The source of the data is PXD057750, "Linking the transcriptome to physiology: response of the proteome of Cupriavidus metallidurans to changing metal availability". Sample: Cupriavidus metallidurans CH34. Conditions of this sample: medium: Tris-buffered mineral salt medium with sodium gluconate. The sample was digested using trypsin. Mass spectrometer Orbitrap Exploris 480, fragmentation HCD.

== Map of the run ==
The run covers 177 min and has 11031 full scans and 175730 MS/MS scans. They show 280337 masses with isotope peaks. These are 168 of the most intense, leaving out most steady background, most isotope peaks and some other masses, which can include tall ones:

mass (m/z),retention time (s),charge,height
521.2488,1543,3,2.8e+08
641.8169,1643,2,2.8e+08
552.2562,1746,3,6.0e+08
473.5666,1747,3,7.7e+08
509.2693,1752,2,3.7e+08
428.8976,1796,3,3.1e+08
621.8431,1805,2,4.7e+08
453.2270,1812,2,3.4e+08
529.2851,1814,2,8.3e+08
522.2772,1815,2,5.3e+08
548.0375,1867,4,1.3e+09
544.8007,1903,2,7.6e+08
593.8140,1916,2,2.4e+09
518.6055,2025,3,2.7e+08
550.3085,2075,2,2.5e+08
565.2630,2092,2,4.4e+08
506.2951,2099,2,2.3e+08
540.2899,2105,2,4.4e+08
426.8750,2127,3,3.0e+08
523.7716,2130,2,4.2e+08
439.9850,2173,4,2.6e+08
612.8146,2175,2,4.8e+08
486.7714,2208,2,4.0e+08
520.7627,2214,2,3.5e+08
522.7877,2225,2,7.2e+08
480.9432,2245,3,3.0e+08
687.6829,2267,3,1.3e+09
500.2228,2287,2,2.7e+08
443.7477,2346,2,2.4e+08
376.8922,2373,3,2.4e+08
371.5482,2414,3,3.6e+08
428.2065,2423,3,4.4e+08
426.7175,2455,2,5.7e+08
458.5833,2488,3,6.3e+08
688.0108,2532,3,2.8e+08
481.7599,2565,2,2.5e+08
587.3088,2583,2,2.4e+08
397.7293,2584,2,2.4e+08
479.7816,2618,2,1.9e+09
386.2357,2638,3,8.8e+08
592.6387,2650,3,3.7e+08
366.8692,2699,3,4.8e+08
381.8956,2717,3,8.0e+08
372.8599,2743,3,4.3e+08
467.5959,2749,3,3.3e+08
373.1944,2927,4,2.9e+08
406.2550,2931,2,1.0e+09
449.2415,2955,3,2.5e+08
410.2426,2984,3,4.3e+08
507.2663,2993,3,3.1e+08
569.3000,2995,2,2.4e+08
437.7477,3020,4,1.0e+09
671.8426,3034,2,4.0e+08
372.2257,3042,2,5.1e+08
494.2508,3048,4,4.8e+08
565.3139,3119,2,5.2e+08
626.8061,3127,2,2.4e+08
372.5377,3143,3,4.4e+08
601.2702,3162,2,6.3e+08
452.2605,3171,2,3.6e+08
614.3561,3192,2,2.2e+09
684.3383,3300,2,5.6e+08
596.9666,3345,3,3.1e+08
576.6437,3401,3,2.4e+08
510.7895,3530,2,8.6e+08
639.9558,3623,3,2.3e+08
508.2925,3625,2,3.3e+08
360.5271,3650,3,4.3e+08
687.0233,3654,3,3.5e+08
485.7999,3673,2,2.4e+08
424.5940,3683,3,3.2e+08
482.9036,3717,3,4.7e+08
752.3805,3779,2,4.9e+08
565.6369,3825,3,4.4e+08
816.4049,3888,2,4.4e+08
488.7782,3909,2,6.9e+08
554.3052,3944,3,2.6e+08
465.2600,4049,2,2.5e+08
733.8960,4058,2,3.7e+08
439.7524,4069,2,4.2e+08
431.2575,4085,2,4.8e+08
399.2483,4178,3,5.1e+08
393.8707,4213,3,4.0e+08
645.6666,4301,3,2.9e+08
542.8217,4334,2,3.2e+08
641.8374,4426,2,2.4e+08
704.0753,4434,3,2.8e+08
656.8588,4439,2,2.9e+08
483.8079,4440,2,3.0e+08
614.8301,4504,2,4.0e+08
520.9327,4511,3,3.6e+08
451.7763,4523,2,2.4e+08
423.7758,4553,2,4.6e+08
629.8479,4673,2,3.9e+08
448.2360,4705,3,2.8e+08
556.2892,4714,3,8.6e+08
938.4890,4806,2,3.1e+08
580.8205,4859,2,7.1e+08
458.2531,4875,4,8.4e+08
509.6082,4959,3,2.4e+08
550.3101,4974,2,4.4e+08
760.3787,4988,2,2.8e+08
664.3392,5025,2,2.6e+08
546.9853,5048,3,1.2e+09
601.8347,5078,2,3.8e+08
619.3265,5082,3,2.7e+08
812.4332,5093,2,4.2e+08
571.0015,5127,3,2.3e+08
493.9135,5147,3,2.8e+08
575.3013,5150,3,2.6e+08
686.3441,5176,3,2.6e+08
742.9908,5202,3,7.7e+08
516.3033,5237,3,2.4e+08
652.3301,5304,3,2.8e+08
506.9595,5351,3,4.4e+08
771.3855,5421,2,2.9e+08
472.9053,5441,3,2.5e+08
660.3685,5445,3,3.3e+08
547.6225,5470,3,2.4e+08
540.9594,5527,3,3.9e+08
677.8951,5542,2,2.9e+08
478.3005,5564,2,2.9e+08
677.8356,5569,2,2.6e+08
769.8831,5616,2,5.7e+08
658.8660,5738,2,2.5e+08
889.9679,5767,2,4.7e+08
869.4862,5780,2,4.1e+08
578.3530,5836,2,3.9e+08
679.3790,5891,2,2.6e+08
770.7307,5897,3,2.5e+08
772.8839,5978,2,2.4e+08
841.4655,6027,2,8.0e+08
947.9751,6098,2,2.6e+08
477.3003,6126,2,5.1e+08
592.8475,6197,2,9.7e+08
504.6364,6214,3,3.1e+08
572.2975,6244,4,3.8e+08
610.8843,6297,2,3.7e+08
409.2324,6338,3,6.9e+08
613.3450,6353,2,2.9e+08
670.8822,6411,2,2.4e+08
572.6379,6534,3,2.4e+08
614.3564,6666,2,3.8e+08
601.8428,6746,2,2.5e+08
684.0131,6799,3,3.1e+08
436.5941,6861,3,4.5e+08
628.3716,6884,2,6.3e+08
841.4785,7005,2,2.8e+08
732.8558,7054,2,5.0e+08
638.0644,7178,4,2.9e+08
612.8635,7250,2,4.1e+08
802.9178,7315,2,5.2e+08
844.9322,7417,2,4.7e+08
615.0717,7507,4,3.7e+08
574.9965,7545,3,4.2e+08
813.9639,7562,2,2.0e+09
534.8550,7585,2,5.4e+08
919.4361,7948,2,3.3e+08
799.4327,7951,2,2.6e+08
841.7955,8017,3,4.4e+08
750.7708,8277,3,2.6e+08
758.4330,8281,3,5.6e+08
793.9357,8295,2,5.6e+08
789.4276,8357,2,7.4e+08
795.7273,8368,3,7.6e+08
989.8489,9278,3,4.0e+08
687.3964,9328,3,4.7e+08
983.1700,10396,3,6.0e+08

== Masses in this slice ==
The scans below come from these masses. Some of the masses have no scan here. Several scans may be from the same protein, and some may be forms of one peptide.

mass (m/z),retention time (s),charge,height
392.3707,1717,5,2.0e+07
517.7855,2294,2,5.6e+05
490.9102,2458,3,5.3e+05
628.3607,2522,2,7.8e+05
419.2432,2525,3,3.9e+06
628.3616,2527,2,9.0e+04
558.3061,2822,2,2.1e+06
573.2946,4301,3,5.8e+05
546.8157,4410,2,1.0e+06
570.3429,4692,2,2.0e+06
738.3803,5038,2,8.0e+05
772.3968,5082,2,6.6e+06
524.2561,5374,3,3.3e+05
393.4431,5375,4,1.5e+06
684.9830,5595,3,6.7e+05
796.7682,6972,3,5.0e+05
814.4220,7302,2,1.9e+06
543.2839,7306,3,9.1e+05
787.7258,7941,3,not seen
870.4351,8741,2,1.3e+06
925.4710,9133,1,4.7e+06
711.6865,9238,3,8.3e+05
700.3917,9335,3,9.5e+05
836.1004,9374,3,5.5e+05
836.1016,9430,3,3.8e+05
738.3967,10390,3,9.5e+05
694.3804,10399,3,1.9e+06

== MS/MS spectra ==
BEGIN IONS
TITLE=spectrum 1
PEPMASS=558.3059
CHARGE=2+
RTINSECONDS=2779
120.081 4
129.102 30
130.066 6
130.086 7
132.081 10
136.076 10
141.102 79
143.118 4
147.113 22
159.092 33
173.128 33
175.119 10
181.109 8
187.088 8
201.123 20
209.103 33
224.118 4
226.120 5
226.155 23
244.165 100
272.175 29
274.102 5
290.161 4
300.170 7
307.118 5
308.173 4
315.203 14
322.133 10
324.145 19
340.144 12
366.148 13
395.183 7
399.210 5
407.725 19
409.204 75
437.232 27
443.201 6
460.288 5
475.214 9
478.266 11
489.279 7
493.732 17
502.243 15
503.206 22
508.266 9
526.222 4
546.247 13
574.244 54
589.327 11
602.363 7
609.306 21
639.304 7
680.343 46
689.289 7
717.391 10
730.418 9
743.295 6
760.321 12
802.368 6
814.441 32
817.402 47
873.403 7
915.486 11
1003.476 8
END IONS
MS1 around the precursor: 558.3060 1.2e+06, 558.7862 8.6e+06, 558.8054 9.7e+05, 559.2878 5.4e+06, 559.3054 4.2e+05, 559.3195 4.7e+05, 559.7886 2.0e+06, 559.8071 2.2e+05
Proposed peptide: SITPQEALTR (prob. 0.90)
Source protein: Anthranilate phosphoribosyltransferase (trpD, Q1LIH4)
Fragment matches:
mz,ion
173.128,a2
175.119,y1
201.123,b2
399.210,y7-17(2+)
407.725,y7(2+)
460.288,y4
589.327,y5
639.304,b6-17
717.391,y6
814.441,y7
915.486,y8

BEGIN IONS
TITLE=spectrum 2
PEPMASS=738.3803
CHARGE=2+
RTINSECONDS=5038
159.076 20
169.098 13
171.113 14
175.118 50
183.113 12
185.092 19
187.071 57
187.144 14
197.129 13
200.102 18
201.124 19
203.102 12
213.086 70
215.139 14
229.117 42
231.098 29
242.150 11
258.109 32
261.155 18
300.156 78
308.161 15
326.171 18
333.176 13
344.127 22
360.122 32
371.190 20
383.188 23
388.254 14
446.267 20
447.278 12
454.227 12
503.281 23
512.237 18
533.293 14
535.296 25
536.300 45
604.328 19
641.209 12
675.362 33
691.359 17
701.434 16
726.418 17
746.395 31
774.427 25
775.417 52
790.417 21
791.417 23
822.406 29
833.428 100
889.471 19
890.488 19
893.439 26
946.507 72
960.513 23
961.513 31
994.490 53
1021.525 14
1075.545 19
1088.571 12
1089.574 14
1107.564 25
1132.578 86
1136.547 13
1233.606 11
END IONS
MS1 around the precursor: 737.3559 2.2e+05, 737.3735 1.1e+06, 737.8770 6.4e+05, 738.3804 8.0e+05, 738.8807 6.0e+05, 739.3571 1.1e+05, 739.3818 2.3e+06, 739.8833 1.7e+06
Proposed peptide: ETIGEISAAAQVMR (prob. 0.99)
Source protein: Anthranilate phosphoribosyltransferase (trpD, Q1LIH4)
Fragment matches:
mz,ion
175.118,y1
203.102,a2
213.086,b2-18
231.098,b2
300.156,internal IGE
326.171,b3-18
383.188,b4-18
512.237,b5-18
533.293,y4
604.328,y5
675.362,y6
746.395,y7
833.428,y8
946.507,y9
1075.545,y10
1132.578,y11

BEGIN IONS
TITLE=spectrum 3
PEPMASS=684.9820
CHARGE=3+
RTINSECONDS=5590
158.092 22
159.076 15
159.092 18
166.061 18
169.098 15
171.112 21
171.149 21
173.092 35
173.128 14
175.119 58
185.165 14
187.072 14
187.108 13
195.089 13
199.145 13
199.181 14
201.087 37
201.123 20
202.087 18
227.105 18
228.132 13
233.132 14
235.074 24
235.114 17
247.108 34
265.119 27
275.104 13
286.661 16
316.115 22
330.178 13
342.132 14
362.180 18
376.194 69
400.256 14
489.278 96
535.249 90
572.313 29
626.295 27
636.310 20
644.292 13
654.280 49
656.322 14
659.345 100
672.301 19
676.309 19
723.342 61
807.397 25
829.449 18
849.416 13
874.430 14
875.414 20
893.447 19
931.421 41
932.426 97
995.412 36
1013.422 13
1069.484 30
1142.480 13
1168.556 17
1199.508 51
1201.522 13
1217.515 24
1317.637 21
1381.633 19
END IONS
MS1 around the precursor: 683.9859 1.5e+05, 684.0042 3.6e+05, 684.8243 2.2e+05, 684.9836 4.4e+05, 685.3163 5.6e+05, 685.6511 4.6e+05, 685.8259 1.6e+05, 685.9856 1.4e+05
Proposed peptide: EYEIHPEDFGLSM[+15.9949]ISNR (prob. 0.99)
Source protein: Anthranilate phosphoribosyltransferase (trpD, Q1LIH4)
Fragment matches:
mz,ion
158.092,y1-17
171.112,internal GL
173.128,internal LS-28
175.119,y1
201.123,internal LS
227.105,internal PE
235.074,internal SM[+15.9949]
265.119,a2
275.104,b2-18
330.178,y6-64(2+)
342.132,internal PED
362.180,y6(2+)
376.194,y3
489.278,y4
535.249,b4
572.313,y5-64
636.310,y5
654.280,b5-18
659.345,y6-64
672.301,b5
723.342,y6
807.397,y14-18(2+)
829.449,y8-64
893.447,y8
995.412,b8-18
1013.422,b8
1142.480,b9-18
1199.508,b10-18
1217.515,b10
1317.637,y12-64
1381.633,y12

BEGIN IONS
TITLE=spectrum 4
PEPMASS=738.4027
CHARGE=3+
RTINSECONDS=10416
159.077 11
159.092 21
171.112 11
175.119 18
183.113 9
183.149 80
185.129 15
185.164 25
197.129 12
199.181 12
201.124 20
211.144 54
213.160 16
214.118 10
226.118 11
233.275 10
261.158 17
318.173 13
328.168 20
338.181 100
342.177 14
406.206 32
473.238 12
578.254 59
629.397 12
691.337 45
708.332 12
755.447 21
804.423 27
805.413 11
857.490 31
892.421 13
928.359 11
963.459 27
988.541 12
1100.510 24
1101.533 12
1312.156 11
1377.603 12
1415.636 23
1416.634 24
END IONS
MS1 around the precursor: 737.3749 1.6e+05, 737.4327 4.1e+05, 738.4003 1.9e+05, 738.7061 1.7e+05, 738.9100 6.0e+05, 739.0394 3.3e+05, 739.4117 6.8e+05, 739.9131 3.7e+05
Proposed peptide: VNQLGWTALLEAIILGDGSSR (prob. 0.90)
Source protein: Ankyrin repeat harboring signal peptide protein (Rmet_2634, Q1LK15)
Fragment matches:
mz,ion
159.092,Imm-W
175.119,y1
214.118,b2
342.177,b3
406.206,y4
578.254,y6
691.337,y7
804.423,y8
988.541,y10

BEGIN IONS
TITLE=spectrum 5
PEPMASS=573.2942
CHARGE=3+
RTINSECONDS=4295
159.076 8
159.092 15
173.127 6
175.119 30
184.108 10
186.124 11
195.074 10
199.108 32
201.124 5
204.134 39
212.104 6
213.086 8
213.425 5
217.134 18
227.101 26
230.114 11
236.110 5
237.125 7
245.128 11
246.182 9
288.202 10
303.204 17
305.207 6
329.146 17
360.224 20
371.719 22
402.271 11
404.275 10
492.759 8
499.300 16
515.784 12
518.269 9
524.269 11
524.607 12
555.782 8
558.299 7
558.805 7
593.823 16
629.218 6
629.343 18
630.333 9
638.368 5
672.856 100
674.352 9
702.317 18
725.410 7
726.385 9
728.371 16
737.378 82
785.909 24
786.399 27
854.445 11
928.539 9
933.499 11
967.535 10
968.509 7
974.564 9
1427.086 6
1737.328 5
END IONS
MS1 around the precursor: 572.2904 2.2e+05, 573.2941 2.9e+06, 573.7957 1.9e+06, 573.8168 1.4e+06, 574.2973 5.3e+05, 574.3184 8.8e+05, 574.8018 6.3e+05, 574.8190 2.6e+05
Proposed peptide: FPESAAMLESRPNIR (prob. 0.99)
Source protein: glutathione transferase (gstF, Q1LKE8)
Fragment matches:
mz,ion
159.076,internal SA
175.119,y1
184.108,internal PN-28
199.108,internal PE-28
212.104,internal PN
217.134,a2
227.101,internal PE
230.114,internal SAA
245.128,b2
288.202,y2
371.719,y6(2+)
499.300,y4
524.269,y14(3+)
524.607,y14(3+) 13C
558.299,y9(2+)
558.805,y9(2+) 13C
593.823,y10(2+)
629.343,y11(2+)
638.368,y5-17
672.856,y12(2+)
725.410,y6-17
728.371,y13-18(2+)
737.378,y13(2+)
785.909,y14(2+)
854.445,y7-17
967.535,y8-17

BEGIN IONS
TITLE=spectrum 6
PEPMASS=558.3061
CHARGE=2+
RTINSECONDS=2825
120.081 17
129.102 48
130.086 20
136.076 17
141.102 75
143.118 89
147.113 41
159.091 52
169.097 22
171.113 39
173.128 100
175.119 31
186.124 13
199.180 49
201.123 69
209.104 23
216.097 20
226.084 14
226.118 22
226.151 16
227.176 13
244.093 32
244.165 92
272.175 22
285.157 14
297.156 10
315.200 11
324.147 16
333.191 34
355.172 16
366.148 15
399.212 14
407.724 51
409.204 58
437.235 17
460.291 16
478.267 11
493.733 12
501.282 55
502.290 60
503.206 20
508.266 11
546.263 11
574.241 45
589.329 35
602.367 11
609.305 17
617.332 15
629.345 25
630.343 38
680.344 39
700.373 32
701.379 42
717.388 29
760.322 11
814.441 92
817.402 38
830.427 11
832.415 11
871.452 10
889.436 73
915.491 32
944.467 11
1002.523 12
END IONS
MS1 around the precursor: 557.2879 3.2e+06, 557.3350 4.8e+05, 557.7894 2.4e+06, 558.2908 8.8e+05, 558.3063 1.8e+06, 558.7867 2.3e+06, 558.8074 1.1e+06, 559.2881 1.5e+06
The same precursor as scan 1. The peaks in common include that scan's b2, y1, y4, y5, y6, y7, y7(2+) and y8.
Proposed peptide: SITPQEALTR (prob. 0.99)
Source protein: Anthranilate phosphoribosyltransferase (trpD, Q1LIH4)
Fragment matches:
mz,ion
173.128,a2
175.119,y1
201.123,b2
399.212,y7-17(2+)
407.724,y7(2+)
460.291,y4
589.329,y5
717.388,y6
814.441,y7
915.491,y8

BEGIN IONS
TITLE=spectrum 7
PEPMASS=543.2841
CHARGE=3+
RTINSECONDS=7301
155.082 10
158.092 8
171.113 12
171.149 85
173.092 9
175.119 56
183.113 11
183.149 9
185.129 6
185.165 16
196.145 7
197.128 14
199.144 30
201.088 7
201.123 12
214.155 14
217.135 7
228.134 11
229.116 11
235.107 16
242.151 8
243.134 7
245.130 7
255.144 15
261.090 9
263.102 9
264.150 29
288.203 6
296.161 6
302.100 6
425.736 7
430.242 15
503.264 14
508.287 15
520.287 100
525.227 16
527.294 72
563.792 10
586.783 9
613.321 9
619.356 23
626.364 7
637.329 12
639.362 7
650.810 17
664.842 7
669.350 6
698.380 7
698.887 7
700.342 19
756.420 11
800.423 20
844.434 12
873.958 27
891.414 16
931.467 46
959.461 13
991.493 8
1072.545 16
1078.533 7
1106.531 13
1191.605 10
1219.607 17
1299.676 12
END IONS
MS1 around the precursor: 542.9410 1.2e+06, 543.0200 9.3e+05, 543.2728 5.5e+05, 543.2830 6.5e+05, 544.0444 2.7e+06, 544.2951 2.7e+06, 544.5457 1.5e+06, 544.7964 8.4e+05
Proposed peptide: EMLLEALSDVPGTPR (prob. 0.90)
Source protein: Anthranilate phosphoribosyltransferase (trpD, Q1LIH4)
Fragment matches:
mz,ion
158.092,y1-17
175.119,y1
255.144,y2-17
261.090,b2
264.150,y5(2+)
430.242,y4
527.294,y5
626.364,y6
800.423,b7

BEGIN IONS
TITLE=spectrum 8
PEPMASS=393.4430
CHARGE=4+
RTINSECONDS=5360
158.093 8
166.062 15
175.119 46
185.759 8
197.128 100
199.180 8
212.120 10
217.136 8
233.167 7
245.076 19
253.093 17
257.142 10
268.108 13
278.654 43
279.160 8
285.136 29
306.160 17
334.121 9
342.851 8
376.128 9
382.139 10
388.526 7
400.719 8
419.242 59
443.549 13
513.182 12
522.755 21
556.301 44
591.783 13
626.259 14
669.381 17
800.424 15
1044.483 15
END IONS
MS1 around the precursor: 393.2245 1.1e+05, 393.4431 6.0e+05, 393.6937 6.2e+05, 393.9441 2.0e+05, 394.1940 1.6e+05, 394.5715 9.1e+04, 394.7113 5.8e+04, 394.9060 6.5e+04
Proposed peptide: EIFHDEMLHLMR (prob. 0.99)
Source protein: Anthranilate phosphoribosyltransferase (trpD, Q1LIH4)
Fragment matches:
mz,ion
158.093,y1-17
175.119,y1
245.076,internal DE
253.093,internal HD
278.654,y4(2+)
285.136,internal FH
306.160,y2
400.719,y6(2+)
419.242,y3
443.549,y10(3+)
522.755,y8(2+)
556.301,y4
669.381,y5
800.424,y6
1044.483,y8

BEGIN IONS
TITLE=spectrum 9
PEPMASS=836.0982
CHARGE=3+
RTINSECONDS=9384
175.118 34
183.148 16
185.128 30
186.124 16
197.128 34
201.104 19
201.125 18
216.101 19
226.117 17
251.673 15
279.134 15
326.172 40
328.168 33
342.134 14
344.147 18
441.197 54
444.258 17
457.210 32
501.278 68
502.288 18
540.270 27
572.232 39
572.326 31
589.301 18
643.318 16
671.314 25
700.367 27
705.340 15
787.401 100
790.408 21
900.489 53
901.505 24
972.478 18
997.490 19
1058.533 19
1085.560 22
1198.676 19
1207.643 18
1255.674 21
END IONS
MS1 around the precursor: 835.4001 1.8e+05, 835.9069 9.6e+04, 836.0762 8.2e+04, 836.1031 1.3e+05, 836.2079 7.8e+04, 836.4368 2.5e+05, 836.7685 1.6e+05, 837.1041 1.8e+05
Proposed peptide: AILSYIEEAFDGPSLISQAGPTAR (prob. 0.90)
Source protein: glutathione transferase (gstF, Q1LKE8)
Fragment matches:
mz,ion
175.118,y1
185.128,b2
226.117,internal AGP
444.258,y4
501.278,y5
572.326,y6
700.367,y7
787.401,y8
900.489,y9

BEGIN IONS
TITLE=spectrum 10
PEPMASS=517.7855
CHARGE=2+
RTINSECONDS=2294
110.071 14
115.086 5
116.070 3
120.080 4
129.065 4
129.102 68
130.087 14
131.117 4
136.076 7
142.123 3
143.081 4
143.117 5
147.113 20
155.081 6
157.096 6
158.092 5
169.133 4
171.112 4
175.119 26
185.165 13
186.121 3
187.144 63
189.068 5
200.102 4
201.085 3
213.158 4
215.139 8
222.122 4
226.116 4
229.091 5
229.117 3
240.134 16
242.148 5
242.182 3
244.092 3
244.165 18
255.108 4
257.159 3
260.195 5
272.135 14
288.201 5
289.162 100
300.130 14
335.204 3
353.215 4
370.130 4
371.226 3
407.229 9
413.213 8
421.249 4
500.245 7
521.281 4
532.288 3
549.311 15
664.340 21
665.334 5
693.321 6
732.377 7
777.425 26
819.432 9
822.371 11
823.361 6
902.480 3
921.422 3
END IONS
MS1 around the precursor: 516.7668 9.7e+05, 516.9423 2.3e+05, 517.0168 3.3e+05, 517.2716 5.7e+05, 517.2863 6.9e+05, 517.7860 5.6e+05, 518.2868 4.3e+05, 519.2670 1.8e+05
Proposed peptide: EKLDQFVR (prob. 0.99)
Source protein: Anthranilate phosphoribosyltransferase (trpD, Q1LIH4)
Fragment matches:
mz,ion
120.080,Imm-F
158.092,y1-17
175.119,y1
240.134,b2-18
257.159,y2-17
353.215,b3-18
371.226,b3
421.249,y3
532.288,y4-17
549.311,y4
664.340,y5
777.425,y6

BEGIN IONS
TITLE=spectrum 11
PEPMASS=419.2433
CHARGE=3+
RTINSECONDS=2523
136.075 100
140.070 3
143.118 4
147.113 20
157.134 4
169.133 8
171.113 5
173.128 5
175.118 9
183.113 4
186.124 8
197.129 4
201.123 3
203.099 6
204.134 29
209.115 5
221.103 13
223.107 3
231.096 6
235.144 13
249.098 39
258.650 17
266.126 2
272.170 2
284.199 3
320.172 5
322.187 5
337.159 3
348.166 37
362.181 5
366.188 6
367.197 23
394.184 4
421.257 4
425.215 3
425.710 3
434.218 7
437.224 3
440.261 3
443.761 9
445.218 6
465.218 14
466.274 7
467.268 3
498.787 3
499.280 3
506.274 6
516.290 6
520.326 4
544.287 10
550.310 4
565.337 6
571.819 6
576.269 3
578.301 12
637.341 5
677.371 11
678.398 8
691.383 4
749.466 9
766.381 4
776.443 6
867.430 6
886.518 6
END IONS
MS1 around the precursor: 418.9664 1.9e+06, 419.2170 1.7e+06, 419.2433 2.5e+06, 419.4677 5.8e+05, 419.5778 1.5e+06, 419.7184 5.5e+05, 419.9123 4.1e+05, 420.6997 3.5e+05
Proposed peptide: LGAQHAIVVYGK (prob. 0.99)
Source protein: Anthranilate phosphoribosyltransferase (trpD, Q1LIH4)
Fragment matches:
mz,ion
136.075,Imm-Y
143.118,a2
147.113,y1
171.113,b2
186.124,y2-18
204.134,y2
266.126,internal QH
284.199,internal AIV
322.187,internal HAI
337.159,internal AQH
367.197,y3
394.184,internal GAQH
421.257,internal HAIV
443.761,y8(2+)
499.280,y9-17(2+)
550.310,a6
565.337,y5
571.819,y11(2+)
578.301,b6
691.383,b7
749.466,y7
886.518,y8

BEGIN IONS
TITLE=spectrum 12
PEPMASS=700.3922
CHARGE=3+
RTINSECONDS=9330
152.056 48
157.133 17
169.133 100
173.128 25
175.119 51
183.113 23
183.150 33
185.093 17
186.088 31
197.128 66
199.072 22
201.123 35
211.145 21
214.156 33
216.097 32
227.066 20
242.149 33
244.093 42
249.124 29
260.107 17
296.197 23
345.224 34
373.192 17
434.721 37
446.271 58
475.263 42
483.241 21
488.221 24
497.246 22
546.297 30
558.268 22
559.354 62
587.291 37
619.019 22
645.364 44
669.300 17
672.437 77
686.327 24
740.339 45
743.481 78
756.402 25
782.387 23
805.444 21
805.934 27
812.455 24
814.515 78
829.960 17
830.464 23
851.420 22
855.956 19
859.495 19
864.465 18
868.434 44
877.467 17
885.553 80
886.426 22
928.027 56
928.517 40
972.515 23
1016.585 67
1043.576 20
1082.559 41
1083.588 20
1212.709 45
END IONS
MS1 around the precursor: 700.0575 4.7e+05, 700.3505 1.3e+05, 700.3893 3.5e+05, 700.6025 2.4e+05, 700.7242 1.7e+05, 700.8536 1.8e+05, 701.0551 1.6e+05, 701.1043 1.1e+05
Proposed peptide: QIMQGQISPVMAAAILTGLR via the M+1 peak (prob. 0.99)
Source protein: Anthranilate phosphoribosyltransferase (trpD, Q1LIH4)
Fragment matches:
mz,ion
169.133,internal PV-28
173.128,internal IS-28
175.119,y1
183.113,internal IS-18
185.093,internal SP
186.088,internal QG
197.128,internal PV
201.123,internal IS
214.156,a2
242.149,b2
260.107,internal MQ
345.224,y3
373.192,b3
446.271,y4
483.241,b4-18
558.268,b5
559.354,y5
669.300,b6-17
672.437,y6
686.327,b6
743.481,y7
782.387,b7-17
814.515,y8
868.434,b8-18
885.553,y9
1016.585,y10
1082.559,b10
1212.709,y12

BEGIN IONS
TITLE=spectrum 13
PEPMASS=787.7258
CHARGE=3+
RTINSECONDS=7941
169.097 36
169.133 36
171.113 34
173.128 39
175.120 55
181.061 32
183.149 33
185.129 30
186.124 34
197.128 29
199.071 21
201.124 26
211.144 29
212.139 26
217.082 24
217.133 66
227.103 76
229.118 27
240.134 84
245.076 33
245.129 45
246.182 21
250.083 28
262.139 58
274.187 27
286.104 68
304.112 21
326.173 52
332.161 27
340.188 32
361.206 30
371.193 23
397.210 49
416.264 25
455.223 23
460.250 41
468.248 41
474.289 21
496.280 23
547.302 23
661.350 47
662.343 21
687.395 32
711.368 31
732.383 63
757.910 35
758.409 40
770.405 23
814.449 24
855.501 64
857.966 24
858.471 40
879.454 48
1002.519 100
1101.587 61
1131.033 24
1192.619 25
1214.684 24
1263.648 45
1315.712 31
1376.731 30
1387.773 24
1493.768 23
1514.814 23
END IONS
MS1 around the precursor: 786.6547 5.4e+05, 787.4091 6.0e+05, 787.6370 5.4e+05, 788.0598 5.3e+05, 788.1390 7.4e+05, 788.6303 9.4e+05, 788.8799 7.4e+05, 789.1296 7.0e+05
Proposed peptide: DGMDEVSLGAATLVGELKDGEVR (prob. 0.90)
Source protein: Anthranilate phosphoribosyltransferase (trpD, Q1LIH4)
Fragment matches:
mz,ion
175.120,y1
274.187,y2
460.250,y4
757.910,y15(2+)
758.409,y15(2+) 13C
814.449,y16(2+)
857.966,y17(2+)
858.471,y17(2+) 13C
1002.519,y9
1101.587,y10
1315.712,y12
1514.814,y15
Likely co-fragmented peptide: ESSIPFSYSDGKEVMGYSHDYLLAIVDK, charge 4, m/z 788.38; its peaks: b2 217.082, y2 262.139, b3 304.112, y3 361.206, y4 474.289, y13 1493.768

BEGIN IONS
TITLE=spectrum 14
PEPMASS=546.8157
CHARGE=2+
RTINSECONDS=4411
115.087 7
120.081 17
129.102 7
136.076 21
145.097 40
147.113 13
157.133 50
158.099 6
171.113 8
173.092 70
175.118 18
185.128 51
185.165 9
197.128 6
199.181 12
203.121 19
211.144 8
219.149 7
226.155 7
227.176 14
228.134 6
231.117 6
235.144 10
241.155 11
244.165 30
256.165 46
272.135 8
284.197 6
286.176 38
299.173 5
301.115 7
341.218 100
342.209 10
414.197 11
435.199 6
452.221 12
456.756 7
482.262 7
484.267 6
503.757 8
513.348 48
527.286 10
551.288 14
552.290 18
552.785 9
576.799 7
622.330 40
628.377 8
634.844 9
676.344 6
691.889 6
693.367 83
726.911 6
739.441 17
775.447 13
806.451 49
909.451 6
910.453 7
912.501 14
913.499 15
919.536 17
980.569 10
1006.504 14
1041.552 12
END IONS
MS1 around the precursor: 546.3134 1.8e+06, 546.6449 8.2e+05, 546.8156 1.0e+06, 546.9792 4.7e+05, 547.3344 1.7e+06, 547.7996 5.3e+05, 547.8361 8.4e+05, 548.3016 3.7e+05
Proposed peptide: TALLAAVYNR via the M+1 peak (prob. 0.99)
Source protein: Ankyrin repeat harboring signal peptide protein (Rmet_2634, Q1LK15)
Fragment matches:
mz,ion
136.076,Imm-Y
145.097,a2
173.092,b2
175.118,y1
256.165,internal LAA
272.135,y2-17
286.176,b3
435.199,y3-17
452.221,y3
551.288,y4
552.290,y4 13C
622.330,y5
676.344,y6-17
693.367,y6
806.451,y7
919.536,y8

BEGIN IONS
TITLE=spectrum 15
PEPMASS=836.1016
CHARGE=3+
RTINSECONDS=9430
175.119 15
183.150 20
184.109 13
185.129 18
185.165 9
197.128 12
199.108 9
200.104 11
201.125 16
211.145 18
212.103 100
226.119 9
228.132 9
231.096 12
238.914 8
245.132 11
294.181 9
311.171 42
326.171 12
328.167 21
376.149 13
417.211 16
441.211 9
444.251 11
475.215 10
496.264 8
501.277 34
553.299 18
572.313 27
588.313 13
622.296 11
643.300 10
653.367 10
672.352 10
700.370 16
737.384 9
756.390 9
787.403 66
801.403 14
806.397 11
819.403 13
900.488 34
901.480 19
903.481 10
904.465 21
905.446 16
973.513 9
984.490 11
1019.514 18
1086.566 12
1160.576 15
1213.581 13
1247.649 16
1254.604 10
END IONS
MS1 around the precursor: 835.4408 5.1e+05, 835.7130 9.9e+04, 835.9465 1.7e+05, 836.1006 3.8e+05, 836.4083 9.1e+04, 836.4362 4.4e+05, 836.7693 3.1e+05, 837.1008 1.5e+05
Same precursor as scan 9. The peaks in common include that scan's b2, y1, y4, y5, y6, y7, y8 and y9.
Proposed peptide: AILSYIEEAFDGPSLISQAGPTAR (prob. 0.90)
Source protein: glutathione transferase (gstF, Q1LKE8)
Fragment matches:
mz,ion
175.119,y1
185.129,b2
226.119,internal AGP
444.251,y4
501.277,y5
572.313,y6
700.370,y7
787.403,y8
900.488,y9

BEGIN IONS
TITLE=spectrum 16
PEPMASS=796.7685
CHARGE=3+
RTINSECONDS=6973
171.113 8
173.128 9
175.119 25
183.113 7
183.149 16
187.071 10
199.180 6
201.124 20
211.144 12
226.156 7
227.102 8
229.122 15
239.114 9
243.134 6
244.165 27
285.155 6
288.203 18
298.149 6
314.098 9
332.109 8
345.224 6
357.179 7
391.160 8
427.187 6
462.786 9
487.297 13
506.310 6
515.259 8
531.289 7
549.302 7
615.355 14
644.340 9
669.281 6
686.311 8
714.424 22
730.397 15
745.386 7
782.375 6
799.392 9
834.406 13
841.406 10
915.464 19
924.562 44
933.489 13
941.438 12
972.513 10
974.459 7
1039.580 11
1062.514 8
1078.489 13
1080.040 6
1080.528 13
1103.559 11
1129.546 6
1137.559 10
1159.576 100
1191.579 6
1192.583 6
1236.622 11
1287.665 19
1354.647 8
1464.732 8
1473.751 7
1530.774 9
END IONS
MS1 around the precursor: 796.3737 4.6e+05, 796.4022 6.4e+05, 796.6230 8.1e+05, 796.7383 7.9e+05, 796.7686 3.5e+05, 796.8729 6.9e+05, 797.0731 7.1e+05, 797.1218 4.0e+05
Proposed peptide: ALLAHIDTTGGEGLDPIVQAAVAR (prob. 0.90)
Source protein: NAD-dependent formate dehydrogenase delta subunit (fdsD, Q1LQY3)
Fragment matches:
mz,ion
175.119,y1
345.224,y3
357.179,internal GEGL
462.786,y9(2+)
487.297,y5
506.310,b5
615.355,y6
714.424,y7
924.562,y9
933.489,y19-17(2+)
1039.580,y10
1236.622,b13
1464.732,b15
Likely co-fragmented peptide: LSDAQGNLIEESDEPMVYLHGGYDGTFPK, charge 4, m/z 796.37; its peaks: b2 201.124, y2 244.165, y5 549.302, b7 686.311, b8 799.392, y9 941.438, y10 1078.489, y11 1191.579, y12 1354.647

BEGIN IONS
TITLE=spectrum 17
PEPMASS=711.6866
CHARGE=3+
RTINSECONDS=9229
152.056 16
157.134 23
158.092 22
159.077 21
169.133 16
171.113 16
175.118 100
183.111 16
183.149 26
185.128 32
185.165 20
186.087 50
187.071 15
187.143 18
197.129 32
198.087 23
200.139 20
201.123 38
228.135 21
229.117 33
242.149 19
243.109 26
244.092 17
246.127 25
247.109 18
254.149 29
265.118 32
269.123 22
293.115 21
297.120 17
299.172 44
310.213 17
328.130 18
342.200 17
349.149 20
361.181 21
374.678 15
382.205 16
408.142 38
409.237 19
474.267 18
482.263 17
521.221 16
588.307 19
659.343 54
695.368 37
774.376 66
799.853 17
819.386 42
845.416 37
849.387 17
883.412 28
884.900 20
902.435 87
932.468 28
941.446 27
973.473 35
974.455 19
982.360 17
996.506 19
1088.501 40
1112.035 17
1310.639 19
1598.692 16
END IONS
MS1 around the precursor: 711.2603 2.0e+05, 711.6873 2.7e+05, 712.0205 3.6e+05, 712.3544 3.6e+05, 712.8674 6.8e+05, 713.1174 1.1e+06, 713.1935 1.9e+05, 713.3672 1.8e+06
Proposed peptide: YEDIVQALLDAGADANLADR (prob. 0.99)
Source protein: Ankyrin repeat harboring signal peptide protein (Rmet_2634, Q1LK15)
Fragment matches:
mz,ion
158.092,y1-17
175.118,y1
244.092,internal DAG
265.118,a2
293.115,b2
299.172,internal VQA
342.200,internal LLD
361.181,y3
408.142,b3
474.267,y4
521.221,b4
588.307,y5
659.343,y6
774.376,y7
819.386,b7
845.416,y8
902.435,y9
932.468,b8
973.473,y10
1088.501,y11

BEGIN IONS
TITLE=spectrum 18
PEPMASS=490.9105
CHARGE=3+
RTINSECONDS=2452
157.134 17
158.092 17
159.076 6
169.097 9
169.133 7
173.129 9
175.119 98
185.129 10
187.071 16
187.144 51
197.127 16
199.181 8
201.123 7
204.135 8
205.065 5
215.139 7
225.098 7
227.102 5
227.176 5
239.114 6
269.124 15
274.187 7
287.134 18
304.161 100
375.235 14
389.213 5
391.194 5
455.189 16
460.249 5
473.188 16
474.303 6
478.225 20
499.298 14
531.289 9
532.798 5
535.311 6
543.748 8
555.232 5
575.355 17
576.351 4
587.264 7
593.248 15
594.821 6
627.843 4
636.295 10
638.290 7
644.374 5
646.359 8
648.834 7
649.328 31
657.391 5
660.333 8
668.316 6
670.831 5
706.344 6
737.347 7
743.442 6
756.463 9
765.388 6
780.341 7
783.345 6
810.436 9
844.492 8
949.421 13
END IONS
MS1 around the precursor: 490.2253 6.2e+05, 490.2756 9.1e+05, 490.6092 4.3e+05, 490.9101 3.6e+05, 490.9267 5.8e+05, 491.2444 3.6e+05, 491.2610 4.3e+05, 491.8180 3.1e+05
Proposed peptide: LALSHGADLN[+0.9840]STDR (prob. 0.99)
Source protein: Ankyrin repeat harboring signal peptide protein (Rmet_2634, Q1LK15)
Fragment matches:
mz,ion
157.134,a2
158.092,y1-17
175.119,y1
185.129,b2
391.194,y3
478.225,y4
543.748,y10(2+)
587.264,y11(2+)
593.248,y5
706.344,y6
765.388,b8
949.421,y9

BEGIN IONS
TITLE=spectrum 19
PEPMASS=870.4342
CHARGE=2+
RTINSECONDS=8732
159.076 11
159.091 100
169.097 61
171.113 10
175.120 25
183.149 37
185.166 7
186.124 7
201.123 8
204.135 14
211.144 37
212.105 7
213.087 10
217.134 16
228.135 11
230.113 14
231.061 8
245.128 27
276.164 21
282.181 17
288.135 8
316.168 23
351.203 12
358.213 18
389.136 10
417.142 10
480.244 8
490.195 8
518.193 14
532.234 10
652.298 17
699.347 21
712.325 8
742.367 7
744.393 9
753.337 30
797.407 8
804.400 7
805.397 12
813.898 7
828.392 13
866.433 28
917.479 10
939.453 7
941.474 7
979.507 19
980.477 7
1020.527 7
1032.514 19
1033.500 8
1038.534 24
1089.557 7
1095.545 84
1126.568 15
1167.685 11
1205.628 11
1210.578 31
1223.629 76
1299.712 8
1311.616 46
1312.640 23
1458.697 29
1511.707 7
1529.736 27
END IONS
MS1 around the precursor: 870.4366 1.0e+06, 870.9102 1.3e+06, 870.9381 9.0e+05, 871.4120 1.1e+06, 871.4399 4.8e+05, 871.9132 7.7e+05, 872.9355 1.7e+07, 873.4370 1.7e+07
Proposed peptide: IPAFTDGPLEFFETR (prob. 0.99)
Source protein: glutathione transferase (gstF, Q1LKE8)
Fragment matches:
mz,ion
175.120,y1
183.149,a2
211.144,b2
276.164,y2
282.181,b3
316.168,internal PAF
699.347,y5
813.898,y14(2+)
828.392,y6
941.474,y7
1020.527,y8-18
1038.534,y8
1095.545,y9
1210.578,y10
1311.616,y11
1458.697,y12
1511.707,y13-18
1529.736,y13

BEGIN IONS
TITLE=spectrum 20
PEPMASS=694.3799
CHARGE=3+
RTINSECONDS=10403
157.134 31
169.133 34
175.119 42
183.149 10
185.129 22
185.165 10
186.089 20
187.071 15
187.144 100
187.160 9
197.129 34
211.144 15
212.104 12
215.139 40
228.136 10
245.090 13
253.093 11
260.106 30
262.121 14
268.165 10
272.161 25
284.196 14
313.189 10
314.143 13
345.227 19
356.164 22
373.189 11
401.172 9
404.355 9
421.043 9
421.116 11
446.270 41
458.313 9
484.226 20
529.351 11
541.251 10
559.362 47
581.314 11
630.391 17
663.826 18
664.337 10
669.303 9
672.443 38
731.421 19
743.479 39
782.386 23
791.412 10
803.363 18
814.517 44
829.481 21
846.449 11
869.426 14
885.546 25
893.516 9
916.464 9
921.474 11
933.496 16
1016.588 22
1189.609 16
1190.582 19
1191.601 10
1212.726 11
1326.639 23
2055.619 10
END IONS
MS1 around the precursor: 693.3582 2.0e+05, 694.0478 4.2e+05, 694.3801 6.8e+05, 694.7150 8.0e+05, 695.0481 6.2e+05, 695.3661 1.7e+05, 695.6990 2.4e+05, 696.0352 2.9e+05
Proposed peptide: [-17.0265]-QIMQGQISPVMAAAILTGLR (prob. 0.99)
Source protein: Anthranilate phosphoribosyltransferase (trpD, Q1LIH4)
Fragment matches:
mz,ion
175.119,y1
197.129,a2
272.161,internal LTG
345.227,y3
356.164,b3
373.189,internal IMQ
446.270,y4
484.226,b4
541.251,b5
559.362,y5
669.303,b6
672.443,y6
743.479,y7
782.386,b7
814.517,y8
869.426,b8
885.546,y9
1016.588,y10
1212.726,y12

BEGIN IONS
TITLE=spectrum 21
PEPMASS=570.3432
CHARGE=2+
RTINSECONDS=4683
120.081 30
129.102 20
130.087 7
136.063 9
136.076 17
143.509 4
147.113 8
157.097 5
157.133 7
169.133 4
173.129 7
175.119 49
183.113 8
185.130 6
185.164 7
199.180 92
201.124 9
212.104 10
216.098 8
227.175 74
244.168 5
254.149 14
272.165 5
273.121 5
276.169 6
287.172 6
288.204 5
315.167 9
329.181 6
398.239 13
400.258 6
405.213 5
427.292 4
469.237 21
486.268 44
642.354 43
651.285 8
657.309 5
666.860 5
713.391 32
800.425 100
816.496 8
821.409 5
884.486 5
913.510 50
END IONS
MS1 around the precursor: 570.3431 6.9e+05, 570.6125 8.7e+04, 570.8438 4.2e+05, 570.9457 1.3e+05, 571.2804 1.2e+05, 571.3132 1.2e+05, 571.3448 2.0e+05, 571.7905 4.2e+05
Proposed peptide: LLISAGVPVDR (prob. 0.99)
Source protein: Ankyrin repeat harboring signal peptide protein (Rmet_2634, Q1LK15)
Fragment matches:
mz,ion
129.102,internal GV-28
157.097,internal GV
173.129,internal IS-28
175.119,y1
183.113,internal IS-18
199.180,a2
201.124,internal IS
216.098,internal SAG
227.175,b2
254.149,internal GVP
273.121,y2-17
315.167,internal SAGV
329.181,internal ISAG
427.292,b4
469.237,y4-17
486.268,y4
642.354,y6
713.391,y7
800.425,y8
913.510,y9

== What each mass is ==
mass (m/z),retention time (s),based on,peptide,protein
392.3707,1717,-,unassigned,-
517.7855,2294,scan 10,EKLDQFVR,trpD
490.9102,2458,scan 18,LALSHGADLN[+0.9840]STDR,Ankyrin repeat harboring signal peptide protein (Q1LK15)
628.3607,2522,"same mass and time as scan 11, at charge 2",LGAQHAIVVYGK,trpD
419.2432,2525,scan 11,LGAQHAIVVYGK,trpD
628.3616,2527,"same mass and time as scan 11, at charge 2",LGAQHAIVVYGK,trpD
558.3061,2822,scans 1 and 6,SITPQEALTR,trpD
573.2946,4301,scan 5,FPESAAMLESRPNIR,gstF
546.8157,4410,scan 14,TALLAAVYNR via the M+1 peak,Ankyrin repeat harboring signal peptide protein (Q1LK15)
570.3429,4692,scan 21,LLISAGVPVDR,Ankyrin repeat harboring signal peptide protein (Q1LK15)
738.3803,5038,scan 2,ETIGEISAAAQVMR,trpD
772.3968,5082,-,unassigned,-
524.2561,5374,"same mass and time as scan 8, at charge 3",EIFHDEMLHLMR,trpD
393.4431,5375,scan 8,EIFHDEMLHLMR,trpD
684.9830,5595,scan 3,EYEIHPEDFGLSM[+15.9949]ISNR,trpD
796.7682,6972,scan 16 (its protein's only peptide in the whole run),ALLAHIDTTGGEGLDPIVQAAVAR,fdsD (rests on one peptide)
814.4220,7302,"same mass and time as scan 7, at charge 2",EMLLEALSDVPGTPR,trpD
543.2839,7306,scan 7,EMLLEALSDVPGTPR,trpD
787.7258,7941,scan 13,DGMDEVSLGAATLVGELKDGEVR,trpD
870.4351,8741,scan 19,IPAFTDGPLEFFETR,gstF
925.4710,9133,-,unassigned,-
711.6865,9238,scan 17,YEDIVQALLDAGADANLADR,Ankyrin repeat harboring signal peptide protein (Q1LK15)
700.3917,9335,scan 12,QIMQGQISPVMAAAILTGLR via the M+1 peak,trpD
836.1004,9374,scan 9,AILSYIEEAFDGPSLISQAGPTAR,gstF
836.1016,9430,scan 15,AILSYIEEAFDGPSLISQAGPTAR,gstF
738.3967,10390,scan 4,VNQLGWTALLEAIILGDGSSR,Ankyrin repeat harboring signal peptide protein (Q1LK15)
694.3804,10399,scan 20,[-17.0265]-QIMQGQISPVMAAAILTGLR,trpD

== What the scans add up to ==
- Scans 1, 2, 3, 6, 7, 8, 10, 11, 12, 13 and 20: 9 peptides of Anthranilate phosphoribosyltransferase (trpD, Q1LIH4). These scans cover residues 2-11, 17-48, 52-65, 214-265, 277-291 and 329-336 of its 342 residues.
- Scans 4, 14, 17, 18 and 21: 5 peptides of Ankyrin repeat harboring signal peptide protein (Rmet_2634, Q1LK15). These scans cover residues 109-118, 158-171 and 191-242 of its 269 residues.
- Scans 5, 9, 15 and 19: 3 peptides of glutathione transferase (gstF, Q1LKE8). These scans cover residues 201-239 and 326-340 of its 360 residues.